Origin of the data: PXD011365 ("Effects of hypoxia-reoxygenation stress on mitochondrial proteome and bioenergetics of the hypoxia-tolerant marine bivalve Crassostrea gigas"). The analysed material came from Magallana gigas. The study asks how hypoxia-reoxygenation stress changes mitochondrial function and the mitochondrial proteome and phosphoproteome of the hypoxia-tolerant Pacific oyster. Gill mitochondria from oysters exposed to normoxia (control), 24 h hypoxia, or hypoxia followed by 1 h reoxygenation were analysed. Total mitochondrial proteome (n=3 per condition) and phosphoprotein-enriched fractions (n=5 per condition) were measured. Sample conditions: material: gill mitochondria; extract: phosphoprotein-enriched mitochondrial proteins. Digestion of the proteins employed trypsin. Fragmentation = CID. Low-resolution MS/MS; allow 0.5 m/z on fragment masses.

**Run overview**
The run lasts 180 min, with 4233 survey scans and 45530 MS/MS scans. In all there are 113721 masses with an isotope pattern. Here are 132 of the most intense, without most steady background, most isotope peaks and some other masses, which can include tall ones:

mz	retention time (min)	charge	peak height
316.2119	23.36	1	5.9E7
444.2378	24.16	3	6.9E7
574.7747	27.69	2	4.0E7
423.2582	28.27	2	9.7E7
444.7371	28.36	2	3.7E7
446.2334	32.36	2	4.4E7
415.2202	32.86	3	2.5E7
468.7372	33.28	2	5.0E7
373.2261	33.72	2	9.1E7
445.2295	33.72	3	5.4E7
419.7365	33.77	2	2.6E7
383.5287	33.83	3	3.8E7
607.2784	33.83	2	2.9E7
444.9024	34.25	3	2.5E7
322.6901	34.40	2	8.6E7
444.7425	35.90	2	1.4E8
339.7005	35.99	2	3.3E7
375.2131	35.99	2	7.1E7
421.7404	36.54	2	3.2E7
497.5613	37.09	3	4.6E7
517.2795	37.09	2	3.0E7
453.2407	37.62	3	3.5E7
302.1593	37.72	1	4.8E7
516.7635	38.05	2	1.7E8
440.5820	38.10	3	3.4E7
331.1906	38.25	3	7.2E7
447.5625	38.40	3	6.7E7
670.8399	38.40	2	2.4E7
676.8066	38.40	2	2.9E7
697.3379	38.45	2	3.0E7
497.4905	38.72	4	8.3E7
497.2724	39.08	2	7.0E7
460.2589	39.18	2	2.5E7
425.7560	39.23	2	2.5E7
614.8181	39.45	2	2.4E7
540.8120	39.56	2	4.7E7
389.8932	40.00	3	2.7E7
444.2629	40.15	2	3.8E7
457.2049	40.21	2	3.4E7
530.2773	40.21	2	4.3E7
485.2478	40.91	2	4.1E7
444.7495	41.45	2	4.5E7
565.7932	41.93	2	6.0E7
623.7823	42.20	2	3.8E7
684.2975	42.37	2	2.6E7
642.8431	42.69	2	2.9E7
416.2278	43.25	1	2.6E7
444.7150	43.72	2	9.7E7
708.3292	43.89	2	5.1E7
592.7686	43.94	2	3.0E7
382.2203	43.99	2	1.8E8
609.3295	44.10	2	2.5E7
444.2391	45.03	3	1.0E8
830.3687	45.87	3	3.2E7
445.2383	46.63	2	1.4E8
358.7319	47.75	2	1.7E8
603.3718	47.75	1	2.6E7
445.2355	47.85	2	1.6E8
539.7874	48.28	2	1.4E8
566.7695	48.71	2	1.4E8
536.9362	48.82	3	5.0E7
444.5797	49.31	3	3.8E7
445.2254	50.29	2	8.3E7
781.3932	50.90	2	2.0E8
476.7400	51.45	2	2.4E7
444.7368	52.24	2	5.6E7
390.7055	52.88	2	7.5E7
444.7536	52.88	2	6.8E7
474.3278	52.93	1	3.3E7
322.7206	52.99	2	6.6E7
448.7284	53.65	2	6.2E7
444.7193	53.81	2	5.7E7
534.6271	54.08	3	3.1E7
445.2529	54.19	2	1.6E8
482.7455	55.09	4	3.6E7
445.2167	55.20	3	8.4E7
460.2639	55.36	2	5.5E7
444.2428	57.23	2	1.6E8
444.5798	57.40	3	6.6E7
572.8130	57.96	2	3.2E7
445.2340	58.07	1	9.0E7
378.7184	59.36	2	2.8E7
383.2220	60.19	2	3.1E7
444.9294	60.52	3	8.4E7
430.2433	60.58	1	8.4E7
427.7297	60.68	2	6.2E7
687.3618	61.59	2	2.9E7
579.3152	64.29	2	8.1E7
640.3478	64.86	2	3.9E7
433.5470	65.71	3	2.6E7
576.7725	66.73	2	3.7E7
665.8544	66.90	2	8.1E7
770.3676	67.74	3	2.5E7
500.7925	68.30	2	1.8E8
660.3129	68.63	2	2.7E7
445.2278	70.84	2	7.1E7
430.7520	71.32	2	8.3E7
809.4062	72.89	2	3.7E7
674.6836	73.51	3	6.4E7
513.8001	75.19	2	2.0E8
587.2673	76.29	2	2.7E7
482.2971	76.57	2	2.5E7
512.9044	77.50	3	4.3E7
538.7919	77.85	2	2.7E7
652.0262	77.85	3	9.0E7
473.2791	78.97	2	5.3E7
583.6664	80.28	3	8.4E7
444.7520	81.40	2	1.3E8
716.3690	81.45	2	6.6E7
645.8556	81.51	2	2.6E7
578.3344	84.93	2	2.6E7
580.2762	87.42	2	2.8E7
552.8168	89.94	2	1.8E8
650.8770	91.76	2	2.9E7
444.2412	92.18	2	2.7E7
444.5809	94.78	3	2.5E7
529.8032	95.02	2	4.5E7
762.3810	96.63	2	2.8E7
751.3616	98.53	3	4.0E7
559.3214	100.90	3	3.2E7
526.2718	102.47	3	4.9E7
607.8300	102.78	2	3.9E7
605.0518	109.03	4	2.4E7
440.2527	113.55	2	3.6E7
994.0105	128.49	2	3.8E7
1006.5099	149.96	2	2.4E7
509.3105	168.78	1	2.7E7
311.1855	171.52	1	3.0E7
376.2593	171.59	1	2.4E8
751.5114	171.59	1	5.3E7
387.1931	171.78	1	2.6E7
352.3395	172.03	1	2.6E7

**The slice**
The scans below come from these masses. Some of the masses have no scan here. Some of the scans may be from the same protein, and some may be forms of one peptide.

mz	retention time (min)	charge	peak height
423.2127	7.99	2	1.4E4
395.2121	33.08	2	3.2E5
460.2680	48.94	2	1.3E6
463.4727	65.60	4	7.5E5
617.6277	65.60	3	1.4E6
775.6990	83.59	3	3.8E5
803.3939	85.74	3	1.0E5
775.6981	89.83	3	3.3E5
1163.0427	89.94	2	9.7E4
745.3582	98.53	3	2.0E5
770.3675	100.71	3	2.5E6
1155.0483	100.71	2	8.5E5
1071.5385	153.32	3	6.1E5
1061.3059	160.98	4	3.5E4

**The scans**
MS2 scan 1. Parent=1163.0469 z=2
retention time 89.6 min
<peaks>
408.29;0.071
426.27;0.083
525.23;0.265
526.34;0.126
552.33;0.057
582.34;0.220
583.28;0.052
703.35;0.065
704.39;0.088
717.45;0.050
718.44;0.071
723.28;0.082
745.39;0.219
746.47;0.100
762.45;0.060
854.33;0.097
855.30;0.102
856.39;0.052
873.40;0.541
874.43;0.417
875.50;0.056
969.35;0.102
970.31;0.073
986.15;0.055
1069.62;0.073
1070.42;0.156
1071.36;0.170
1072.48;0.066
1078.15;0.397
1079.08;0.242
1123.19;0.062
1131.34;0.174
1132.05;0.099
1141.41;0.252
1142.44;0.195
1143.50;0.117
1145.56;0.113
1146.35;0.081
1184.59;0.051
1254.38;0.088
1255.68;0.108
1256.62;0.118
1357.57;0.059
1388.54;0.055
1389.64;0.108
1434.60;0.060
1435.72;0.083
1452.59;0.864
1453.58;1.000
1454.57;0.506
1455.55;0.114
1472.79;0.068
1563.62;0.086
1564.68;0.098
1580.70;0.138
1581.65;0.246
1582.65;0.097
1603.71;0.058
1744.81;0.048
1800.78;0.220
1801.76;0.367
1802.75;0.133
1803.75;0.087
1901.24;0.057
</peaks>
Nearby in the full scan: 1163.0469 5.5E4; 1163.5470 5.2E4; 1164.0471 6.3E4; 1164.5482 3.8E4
Proposed peptide: [+57.0215]-IPSAVGYQPTLATDMGSM[+15.9949]QER
Confidence: 0.65
Next best: [+57.0215]-IPSAVGYQPTLATDM[+15.9949]GSMQER (0.25)
These differ only in where the modification sits.
From: ATP synthase subunit beta (A0A8W8M9U1, Magallana gigas)
Annotation for the first candidate:
723.28,y6+
854.33,y7+ +M
969.35,y8+ +D
1070.42,y9+ +T
1141.41,y10+ +A
1254.38,y11+ +L
1452.59,y13+ +PT
1580.70,y14+ +Q
1800.78,y16+ +GY
986.15,y18++ +AV
1078.15,y20++ +PS
426.27,b4+
525.23,b5+ +V
582.34,b6+ +G
745.39,b7+ +Y
873.40,b8+ +Q
1184.59,b11+ +PTL
1255.68,b12+ +A
1434.60,y13-H2O+
1563.62,y14-NH3+
408.29,b4-H2O+
855.30,b8-H2O+
717.45,a7+
526.34,b5+ M+1
583.28,b6+ M+1
746.47,b7+ M+1
970.31,y8+ M+1
1142.44,y10+ M+1
1564.68,y14-NH3+ M+1

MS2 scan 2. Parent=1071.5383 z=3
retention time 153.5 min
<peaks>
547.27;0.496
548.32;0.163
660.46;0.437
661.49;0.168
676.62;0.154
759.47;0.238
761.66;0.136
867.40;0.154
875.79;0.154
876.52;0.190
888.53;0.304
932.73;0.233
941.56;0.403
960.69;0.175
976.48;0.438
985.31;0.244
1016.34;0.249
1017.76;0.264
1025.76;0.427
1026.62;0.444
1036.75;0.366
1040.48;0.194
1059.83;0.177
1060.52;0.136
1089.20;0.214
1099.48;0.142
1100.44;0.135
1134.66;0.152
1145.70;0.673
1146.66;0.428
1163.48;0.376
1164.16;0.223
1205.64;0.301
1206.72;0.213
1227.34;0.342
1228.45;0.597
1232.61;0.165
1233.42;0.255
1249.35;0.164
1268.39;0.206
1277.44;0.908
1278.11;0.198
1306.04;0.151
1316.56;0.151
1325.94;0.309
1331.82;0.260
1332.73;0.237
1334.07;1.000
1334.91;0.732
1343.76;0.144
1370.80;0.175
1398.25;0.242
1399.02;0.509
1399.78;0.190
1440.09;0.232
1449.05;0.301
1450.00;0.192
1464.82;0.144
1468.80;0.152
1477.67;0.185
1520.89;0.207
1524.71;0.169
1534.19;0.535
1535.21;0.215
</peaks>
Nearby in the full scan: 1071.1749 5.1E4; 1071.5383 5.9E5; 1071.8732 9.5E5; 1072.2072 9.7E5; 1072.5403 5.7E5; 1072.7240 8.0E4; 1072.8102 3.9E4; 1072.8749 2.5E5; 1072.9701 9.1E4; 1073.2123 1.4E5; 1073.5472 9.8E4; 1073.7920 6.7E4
Proposed peptide: no peptide assigned

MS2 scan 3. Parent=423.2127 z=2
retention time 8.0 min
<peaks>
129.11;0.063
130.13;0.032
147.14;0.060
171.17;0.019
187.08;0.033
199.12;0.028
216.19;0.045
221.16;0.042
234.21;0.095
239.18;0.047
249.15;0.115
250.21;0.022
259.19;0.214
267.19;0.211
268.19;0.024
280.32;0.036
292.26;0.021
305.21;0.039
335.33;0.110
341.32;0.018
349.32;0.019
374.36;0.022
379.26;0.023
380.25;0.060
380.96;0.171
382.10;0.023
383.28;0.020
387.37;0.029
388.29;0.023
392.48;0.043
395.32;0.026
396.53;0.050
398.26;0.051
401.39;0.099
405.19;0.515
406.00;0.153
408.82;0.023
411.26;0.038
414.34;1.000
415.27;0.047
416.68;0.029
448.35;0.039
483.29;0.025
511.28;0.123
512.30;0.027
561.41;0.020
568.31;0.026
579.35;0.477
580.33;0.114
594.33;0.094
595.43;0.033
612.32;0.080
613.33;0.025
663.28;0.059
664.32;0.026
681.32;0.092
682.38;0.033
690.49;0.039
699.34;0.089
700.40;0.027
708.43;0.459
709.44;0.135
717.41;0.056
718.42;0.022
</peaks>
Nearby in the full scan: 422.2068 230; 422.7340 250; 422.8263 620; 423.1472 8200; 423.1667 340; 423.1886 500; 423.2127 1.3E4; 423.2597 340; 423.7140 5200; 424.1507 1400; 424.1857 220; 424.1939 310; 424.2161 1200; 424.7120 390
Proposed peptide: HEMITSK
Confidence: 0.99
From: ATP synthase subunit beta (A0A8W8M9U1, Magallana gigas)
Annotation:
147.14,y1+ +K
234.21,y2+ +S
335.33,y3+ +T
448.35,y4+ +I
579.35,y5+ +M
708.43,y6+ +E
267.19,b2+ +HE
398.26,b3+ +M
511.28,b4+ +I
612.32,b5+ +T
699.34,b6+ +S
129.11,y1-H2O+
561.41,y5-H2O+
690.49,y6-H2O+
249.15,b2-H2O+
380.25,b3-H2O+
594.33,b5-H2O+
681.32,b6-H2O+
239.18,a2+
483.29,a4+
414.34,precursor-H2O++
512.30,b4+ M+1
580.33,y5+ M+1
595.43,b5-H2O+ M+1
613.33,b5+ M+1
682.38,b6-H2O+ M+1
700.40,b6+ M+1
709.44,y6+ M+1

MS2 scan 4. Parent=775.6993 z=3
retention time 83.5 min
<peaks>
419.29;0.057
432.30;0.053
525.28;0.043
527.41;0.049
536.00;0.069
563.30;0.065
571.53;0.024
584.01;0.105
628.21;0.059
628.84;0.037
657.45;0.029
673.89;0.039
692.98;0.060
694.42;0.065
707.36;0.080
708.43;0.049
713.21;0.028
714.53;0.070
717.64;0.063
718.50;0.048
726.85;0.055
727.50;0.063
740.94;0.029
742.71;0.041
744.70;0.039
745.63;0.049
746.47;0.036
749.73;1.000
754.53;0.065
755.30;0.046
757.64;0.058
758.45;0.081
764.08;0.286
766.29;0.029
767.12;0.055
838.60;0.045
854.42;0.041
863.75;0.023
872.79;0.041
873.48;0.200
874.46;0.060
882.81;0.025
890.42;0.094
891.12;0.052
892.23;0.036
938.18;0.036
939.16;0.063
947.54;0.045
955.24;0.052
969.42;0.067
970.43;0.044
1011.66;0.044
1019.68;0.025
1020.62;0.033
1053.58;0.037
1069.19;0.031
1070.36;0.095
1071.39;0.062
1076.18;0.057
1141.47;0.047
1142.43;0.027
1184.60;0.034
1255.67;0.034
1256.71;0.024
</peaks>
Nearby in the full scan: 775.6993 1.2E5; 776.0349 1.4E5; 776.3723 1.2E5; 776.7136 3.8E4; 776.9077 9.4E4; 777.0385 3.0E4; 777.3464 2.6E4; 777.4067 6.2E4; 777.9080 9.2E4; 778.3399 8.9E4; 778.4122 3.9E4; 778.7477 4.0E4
Proposed peptide: [+57.0215]-IPSAVGYQPTLATDM[+15.9949]GSMQER
Confidence: 0.70
From: ATP synthase subunit beta (A0A8W8M9U1, Magallana gigas), if the peptide is right
Annotation:
432.30,y3+ +QER
563.30,y4+ +M
707.36,y6+ +GS
854.42,y7+ +M[+15.9949]
969.42,y8+ +D
1070.36,y9+ +T
1141.47,y10+ +A
726.85,y13++ +PTL
525.28,b5+
873.48,b8+ +GYQ
1184.60,b11+ +PTL
1255.67,b12+ +A
584.01,b11-H2O++
874.46,b8+ M+1
1071.39,y9+ M+1
1142.43,y10+ M+1
1256.71,b12+ M+1

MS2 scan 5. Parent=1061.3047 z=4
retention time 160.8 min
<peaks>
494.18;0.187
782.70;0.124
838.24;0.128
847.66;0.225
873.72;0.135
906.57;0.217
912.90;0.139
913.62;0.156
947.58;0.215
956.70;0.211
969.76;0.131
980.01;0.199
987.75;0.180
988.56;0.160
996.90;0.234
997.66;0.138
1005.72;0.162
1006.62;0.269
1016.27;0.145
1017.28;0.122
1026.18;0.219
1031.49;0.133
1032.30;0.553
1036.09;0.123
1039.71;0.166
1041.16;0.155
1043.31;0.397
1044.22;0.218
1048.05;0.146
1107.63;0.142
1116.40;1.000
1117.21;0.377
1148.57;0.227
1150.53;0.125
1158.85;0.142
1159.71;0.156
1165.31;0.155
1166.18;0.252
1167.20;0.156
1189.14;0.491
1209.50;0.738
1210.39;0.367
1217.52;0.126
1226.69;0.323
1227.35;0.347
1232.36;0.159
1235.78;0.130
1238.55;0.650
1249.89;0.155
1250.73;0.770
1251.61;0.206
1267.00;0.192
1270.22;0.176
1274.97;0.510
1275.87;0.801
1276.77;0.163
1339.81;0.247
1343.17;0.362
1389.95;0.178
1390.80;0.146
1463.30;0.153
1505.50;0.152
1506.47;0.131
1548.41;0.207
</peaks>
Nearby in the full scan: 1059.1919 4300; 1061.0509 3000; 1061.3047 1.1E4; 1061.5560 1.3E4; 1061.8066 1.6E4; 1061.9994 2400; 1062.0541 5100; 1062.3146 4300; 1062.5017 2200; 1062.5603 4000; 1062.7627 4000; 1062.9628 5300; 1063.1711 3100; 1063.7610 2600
Proposed peptide: TDTVLPIHAEAPAFTEMSVEQEVLETGIKVVDLLAPYSK picked at isotope +1
Confidence: 0.80
Next best: TDTVLPIHAEAPAFTEMSVEQ[+0.9840]EVLETGIKVVDLLAPYSK (0.05)
Either deamidation, or the instrument picked a heavier isotope.
From: ATP synthase subunit beta (A0A8W8M9U1, Magallana gigas)
Annotation for the first candidate:
494.18,y4+
906.57,y8+
1005.72,y9+ +V
873.72,y16++
1116.40,y20++
1209.50,y22++ +SV
1274.97,y23++ +M
1389.95,y25++ +TE
1463.30,y26++ +F
1032.30,y28+++ +PA
1275.87,y35+++
1148.57,b11+
847.66,b16++
912.90,b17++ +M
956.70,b18++ +S
1505.50,b28++
1226.69,b34+++

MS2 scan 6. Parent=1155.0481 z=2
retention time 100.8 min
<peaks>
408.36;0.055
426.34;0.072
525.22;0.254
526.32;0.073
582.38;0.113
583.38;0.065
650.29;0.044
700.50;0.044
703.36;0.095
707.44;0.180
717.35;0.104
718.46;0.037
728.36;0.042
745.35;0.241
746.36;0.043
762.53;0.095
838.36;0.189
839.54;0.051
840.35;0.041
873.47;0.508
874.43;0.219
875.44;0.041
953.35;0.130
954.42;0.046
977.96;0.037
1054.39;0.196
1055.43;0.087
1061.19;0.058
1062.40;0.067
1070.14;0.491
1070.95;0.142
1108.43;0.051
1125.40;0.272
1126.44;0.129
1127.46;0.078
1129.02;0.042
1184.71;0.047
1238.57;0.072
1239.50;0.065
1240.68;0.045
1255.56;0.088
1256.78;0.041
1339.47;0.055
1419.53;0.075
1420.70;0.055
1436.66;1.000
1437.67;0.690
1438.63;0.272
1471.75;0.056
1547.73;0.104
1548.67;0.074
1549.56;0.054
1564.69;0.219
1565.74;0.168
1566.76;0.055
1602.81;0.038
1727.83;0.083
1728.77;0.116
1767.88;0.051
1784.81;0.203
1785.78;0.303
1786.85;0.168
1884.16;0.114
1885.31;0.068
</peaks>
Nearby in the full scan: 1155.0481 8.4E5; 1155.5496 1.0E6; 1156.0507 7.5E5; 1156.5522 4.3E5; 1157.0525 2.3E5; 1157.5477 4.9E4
Proposed peptide: [+57.0215]-IPSAVGYQPTLATDMGSMQER
Confidence: 0.85
From: ATP synthase subunit beta (A0A8W8M9U1, Magallana gigas)
Annotation:
650.29,y5+
707.44,y6+ +G
838.36,y7+ +M
953.35,y8+ +D
1054.39,y9+ +T
1125.40,y10+ +A
1339.47,y12+ +TL
1436.66,y13+ +P
1564.69,y14+ +Q
1727.83,y15+ +Y
1784.81,y16+ +G
977.96,y18++ +AV
1070.14,y20++ +PS
426.34,b4+
525.22,b5+ +V
582.38,b6+ +G
745.35,b7+ +Y
873.47,b8+ +Q
1184.71,b11+ +PTL
1255.56,b12+ +A
1471.75,b14+ +TD
1602.81,b15+ +M
1108.43,y10-NH3+
1419.53,y13-NH3+
1547.73,y14-NH3+
1767.88,y16-NH3+
1061.19,y20-H2O++
408.36,b4-H2O+
728.36,b7-NH3+
1728.77,b17-H2O+
717.35,a7+
526.32,b5+ M+1
746.36,b7+ M+1
839.54,y7+ M+1
874.43,b8+ M+1
954.42,y8+ M+1
1055.43,y9+ M+1
1126.44,y10+ M+1
1420.70,y13-NH3+ M+1
1437.67,y13+ M+1
1548.67,y14-NH3+ M+1
1565.74,y14+ M+1

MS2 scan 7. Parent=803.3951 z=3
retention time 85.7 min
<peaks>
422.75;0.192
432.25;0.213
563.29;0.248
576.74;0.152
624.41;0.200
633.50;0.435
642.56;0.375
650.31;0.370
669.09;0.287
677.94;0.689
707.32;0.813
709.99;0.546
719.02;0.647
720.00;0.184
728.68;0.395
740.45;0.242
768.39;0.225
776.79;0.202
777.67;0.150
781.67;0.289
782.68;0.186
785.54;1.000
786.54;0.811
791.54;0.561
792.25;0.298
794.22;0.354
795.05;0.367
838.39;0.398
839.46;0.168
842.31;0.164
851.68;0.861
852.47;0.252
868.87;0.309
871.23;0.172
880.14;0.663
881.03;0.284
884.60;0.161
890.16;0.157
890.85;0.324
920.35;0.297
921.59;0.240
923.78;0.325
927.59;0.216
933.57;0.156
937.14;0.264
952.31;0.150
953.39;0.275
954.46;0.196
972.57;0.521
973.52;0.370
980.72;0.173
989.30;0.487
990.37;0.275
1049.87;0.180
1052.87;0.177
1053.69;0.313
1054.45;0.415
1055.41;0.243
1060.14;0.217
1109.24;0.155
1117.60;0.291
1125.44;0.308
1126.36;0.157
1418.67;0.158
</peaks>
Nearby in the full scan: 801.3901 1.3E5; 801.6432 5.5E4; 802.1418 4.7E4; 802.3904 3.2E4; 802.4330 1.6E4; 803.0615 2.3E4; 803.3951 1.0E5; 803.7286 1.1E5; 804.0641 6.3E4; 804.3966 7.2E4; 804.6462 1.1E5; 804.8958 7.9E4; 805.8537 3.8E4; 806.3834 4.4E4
Against scan 6, this peptide measures about 99.08 Da heavier. The peaks in common include scan 6's y5+, y6+, y7+, y8+, y9+ and y10+. Shifted by that mass: scan 6's b5+ to 624.41 (b6+ here), b8+ to 972.57 (b9+ here).
Proposed peptide: RIPSAVGYQPTLATDMGSMQER
Confidence: 0.99
From: ATP synthase subunit beta (A0A8W8M9U1, Magallana gigas)
Annotation:
432.25,y3+ +QER
563.29,y4+ +M
650.31,y5+ +S
707.32,y6+ +G
838.39,y7+ +M
953.39,y8+ +D
1054.45,y9+ +T
1125.44,y10+ +A
719.02,y13++ +PTL
624.41,b6+
422.75,b8++ +GY
972.57,b9+ +Q
642.56,b12++ +PTL
677.94,b13++ +A
728.68,b14++ +T
851.68,b16++ +DM
880.14,b17++ +G
923.78,b18++ +S
989.30,b19++ +M
1418.67,y13-H2O+
933.57,y17-H2O++
633.50,b12-H2O++
669.09,b13-H2O++
1117.60,b21++ or y21-H2O++
839.46,y7+ M+1
954.46,y8+ M+1
973.52,b9+ M+1
1055.41,y9+ M+1
1126.36,y10+ M+1

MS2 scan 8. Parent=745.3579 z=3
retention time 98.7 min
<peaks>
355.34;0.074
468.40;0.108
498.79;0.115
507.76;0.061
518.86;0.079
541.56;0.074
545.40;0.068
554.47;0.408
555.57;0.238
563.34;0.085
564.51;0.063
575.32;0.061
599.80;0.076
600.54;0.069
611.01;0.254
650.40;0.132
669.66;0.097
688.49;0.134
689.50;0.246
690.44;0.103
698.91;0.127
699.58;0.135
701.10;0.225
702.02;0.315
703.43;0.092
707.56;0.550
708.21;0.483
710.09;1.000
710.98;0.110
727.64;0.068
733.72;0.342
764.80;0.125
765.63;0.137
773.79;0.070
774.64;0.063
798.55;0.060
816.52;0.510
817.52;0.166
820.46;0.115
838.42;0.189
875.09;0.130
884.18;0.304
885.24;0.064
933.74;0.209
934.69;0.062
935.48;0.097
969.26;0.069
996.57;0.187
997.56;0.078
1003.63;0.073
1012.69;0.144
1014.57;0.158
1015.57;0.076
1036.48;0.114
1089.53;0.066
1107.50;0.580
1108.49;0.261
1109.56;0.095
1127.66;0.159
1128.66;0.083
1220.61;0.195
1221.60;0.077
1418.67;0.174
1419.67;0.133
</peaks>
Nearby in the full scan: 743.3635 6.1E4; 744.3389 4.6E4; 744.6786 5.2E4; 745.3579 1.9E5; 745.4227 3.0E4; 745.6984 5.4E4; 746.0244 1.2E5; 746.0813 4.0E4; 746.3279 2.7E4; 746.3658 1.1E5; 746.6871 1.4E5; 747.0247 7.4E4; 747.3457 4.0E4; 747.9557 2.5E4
Compared with scan 7, this peptide measures about 174.11 Da lighter. Shared peaks include that scan's y4+, y6+ and y7+.
Proposed peptide: IPSAVGYQPTLATD[-18.0106]MGSMQER
Confidence: 0.85
Next best: IPSAVGYQPTLAT[-18.0106]DMGSMQER (0.05)
These differ only in where the modification sits.
From: ATP synthase subunit beta (A0A8W8M9U1, Magallana gigas)
Annotation for the first candidate:
563.34,y4+
707.56,y6+ +GS
838.42,y7+ +M
935.48,y8+ +D[-18.0106]
1036.48,y9+ +T
518.86,y9++
1107.50,y10+ +A
554.47,y10++
1220.61,y11+ +L
611.01,y11++
1418.67,y13+ +PT
710.09,y13++
773.79,y14++ +Q
884.18,y16++ +GY
933.74,y17++ +V
969.26,y18++ +A
1012.69,y19++ +S
688.49,b7+
816.52,b8+ +Q
1014.57,b10+ +PT
507.76,b10++
1127.66,b11+ +L
599.80,b12++ +A
698.91,b14++ +TD[-18.0106]
820.46,y7-H2O+
1089.53,y10-H2O+
701.10,y13-H2O++
875.09,y16-H2O++
1003.63,y19-H2O++
798.55,b8-H2O+
996.57,b10-H2O+
498.79,b10-H2O++
468.40,b5+ or y8++
650.40,y5+ or b13++
764.80,b15++ or y14-H2O++
817.52,b8+ M+1
1015.57,b10+ M+1
1108.49,y10+ M+1
1128.66,b11+ M+1
1221.60,y11+ M+1
1419.67,y13+ M+1

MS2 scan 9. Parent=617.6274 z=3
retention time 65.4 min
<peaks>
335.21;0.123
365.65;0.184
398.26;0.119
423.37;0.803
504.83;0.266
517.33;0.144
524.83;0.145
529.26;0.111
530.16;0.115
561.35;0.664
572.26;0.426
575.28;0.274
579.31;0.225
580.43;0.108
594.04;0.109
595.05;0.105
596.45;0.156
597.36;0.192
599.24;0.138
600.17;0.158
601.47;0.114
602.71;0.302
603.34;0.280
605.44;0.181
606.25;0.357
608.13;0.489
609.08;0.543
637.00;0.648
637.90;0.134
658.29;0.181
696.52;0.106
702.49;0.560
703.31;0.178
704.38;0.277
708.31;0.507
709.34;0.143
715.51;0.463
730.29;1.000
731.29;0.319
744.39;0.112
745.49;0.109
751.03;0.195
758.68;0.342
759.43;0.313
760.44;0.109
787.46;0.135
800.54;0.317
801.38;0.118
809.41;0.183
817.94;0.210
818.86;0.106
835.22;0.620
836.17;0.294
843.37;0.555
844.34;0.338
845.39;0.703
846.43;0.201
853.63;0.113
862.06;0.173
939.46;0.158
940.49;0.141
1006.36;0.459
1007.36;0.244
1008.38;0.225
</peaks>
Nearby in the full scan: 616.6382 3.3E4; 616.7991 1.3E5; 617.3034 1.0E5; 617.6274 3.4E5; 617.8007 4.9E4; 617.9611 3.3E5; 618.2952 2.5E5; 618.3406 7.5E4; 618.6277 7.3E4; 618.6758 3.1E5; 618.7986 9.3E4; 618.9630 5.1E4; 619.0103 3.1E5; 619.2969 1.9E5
Relative to scan 3, this peptide measures about 1005.45 Da heavier. The peaks in common include that scan's y3+, y5+ and y6+.
Proposed peptide: [+57.0215]-TREGNDLYHEMITSK
Confidence: 0.60
From: ATP synthase subunit beta (A0A8W8M9U1, Magallana gigas), if the peptide is right
Annotation:
335.21,y3+ +TSK
579.31,y5+ +MI
708.31,y6+ +E
845.39,y7+ +H
423.37,y7++
504.83,y8++ +Y
561.35,y9++ +L
704.38,y12++ +GND
730.29,b6+
365.65,b6++
843.37,b7+ +L
1006.36,b8+ +Y
572.26,b9++ +H
637.00,b10++ +E
702.49,b11++ +M
758.68,b12++ +I
809.41,b13++ +T
580.43,y5+ M+1
709.34,y6+ M+1
731.29,b6+ M+1
844.34,b7+ M+1
846.43,y7+ M+1
1007.36,b8+ M+1

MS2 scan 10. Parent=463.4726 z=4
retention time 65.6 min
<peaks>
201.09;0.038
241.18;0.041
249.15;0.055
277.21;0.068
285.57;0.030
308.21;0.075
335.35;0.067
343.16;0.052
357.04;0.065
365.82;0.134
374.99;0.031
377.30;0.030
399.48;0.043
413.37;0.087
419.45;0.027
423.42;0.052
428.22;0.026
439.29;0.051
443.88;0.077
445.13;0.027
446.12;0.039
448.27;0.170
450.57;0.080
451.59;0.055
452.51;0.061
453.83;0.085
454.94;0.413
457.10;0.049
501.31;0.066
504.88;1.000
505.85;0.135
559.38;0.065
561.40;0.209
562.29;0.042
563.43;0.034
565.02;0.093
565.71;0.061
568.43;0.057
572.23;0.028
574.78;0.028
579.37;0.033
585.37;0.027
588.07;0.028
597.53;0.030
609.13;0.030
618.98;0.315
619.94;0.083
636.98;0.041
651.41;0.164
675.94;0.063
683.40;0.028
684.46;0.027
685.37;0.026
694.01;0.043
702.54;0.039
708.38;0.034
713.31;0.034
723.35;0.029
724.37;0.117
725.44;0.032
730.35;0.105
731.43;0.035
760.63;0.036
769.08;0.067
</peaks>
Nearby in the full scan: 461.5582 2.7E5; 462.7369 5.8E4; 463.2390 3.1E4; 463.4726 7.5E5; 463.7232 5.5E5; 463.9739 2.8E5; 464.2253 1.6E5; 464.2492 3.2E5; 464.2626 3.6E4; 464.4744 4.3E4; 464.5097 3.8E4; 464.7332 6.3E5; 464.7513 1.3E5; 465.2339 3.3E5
Relative to scan 3, the neutral mass is about 1005.45 Da heavier. The peaks in common include scan 3's y4+, y5+ and y6+.
Proposed peptide: [+57.0215]-TREGNDLYHEMITSK
Confidence: 0.75
From: ATP synthase subunit beta (A0A8W8M9U1, Magallana gigas), if the peptide is right
Annotation:
448.27,y4+
579.37,y5+ +M
708.38,y6+ +E
504.88,y8++ +YH
618.98,y10++ +DL
565.02,y14+++
501.31,b4+
730.35,b6+ +ND
365.82,b6++
713.31,b6-NH3+
413.37,b7-H2O++
561.40,y9++ or y5-H2O+
731.43,b6+ M+1

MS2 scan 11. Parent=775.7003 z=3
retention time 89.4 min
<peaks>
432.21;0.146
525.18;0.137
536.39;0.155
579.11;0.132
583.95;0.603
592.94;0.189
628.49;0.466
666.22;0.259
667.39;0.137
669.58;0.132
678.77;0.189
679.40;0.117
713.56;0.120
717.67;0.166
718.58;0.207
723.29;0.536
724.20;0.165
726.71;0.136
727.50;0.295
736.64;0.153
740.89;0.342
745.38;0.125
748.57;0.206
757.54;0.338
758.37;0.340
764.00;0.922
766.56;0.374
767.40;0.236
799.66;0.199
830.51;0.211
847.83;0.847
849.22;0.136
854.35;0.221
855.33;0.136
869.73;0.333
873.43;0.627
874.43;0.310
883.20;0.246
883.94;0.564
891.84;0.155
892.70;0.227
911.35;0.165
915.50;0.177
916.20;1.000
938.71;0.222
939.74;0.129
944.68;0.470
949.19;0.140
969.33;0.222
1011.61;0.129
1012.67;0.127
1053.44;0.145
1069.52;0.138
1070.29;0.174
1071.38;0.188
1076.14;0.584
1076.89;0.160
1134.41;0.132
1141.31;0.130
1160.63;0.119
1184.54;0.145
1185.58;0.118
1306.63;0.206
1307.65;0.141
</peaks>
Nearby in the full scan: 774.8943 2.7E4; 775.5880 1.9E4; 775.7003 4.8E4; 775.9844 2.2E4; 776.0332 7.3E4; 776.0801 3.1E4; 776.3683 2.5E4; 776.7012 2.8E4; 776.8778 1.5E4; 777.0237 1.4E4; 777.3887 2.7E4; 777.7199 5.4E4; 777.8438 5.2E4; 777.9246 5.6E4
Compared with scan 6, the neutral mass is about 16.00 Da heavier. The peaks in common include that scan's b7+, b8+ and b11+. Shifted by that mass: that scan's y5+ to 666.22, y6+ to 723.29, y7+ to 854.35, y8+ to 969.33, y9+ to 1070.29.
Proposed peptide: [+57.0215]-IPSAVGYQPTLATDMGSM[+15.9949]QER
Confidence: 0.65
From: ATP synthase subunit beta (A0A8W8M9U1, Magallana gigas), if the peptide is right
Annotation:
432.21,y3+ +QER
579.11,y4+ +M[+15.9949]
666.22,y5+ +S
723.29,y6+ +G
854.35,y7+ +M
969.33,y8+ +D
1070.29,y9+ +T
745.38,b7+
873.43,b8+ +Q
536.39,b10++ +PT
1184.54,b11+ +L
592.94,b11++
628.49,b12++ +A
736.64,b14++ +TD
830.51,b16++ +MG
1011.61,b19++ +SM[+15.9949]Q
1076.14,b20++ +E
583.95,b11-H2O++
678.77,b13++ or y12++
667.39,y5+ M+1
724.20,y6+ M+1
855.33,y7+ M+1
874.43,b8+ M+1
1185.58,b11+ M+1

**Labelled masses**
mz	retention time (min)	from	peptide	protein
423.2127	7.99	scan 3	HEMITSK	ATP synthase subunit beta (A0A8W8M9U1)
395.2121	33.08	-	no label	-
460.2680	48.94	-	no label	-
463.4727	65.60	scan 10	[+57.0215]-TREGNDLYHEMITSK (uncertain)	ATP synthase subunit beta (A0A8W8M9U1), if the peptide is right
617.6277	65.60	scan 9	[+57.0215]-TREGNDLYHEMITSK (uncertain)	ATP synthase subunit beta (A0A8W8M9U1), if the peptide is right
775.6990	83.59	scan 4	[+57.0215]-IPSAVGYQPTLATDM[+15.9949]GSMQER (uncertain)	ATP synthase subunit beta (A0A8W8M9U1), if the peptide is right
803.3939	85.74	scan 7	RIPSAVGYQPTLATDMGSMQER	ATP synthase subunit beta (A0A8W8M9U1)
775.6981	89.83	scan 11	[+57.0215]-IPSAVGYQPTLATDMGSM[+15.9949]QER (uncertain)	ATP synthase subunit beta (A0A8W8M9U1), if the peptide is right
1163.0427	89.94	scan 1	[+57.0215]-IPSAVGYQPTLATDMGSM[+15.9949]QER (site uncertain)	ATP synthase subunit beta (A0A8W8M9U1)
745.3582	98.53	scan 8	IPSAVGYQPTLATD[-18.0106]MGSMQER (site uncertain)	ATP synthase subunit beta (A0A8W8M9U1)
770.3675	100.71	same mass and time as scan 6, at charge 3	[+57.0215]-IPSAVGYQPTLATDMGSMQER	ATP synthase subunit beta (A0A8W8M9U1)
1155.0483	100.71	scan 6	[+57.0215]-IPSAVGYQPTLATDMGSMQER	ATP synthase subunit beta (A0A8W8M9U1)
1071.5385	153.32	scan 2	no label	-
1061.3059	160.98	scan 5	TDTVLPIHAEAPAFTEMSVEQEVLETGIKVVDLLAPYSK picked at isotope +1 (uncertain)	ATP synthase subunit beta (A0A8W8M9U1)

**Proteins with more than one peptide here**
- Scans 1, 3, 5, 6, 7 and 8: 4 peptides of ATP synthase subunit beta (A0A8W8M9U1, Magallana gigas). These scans cover residues 158-196, 246-252 and 322-343 of its 526 residues. Scans 4, 9, 10 and 11 may belong here too.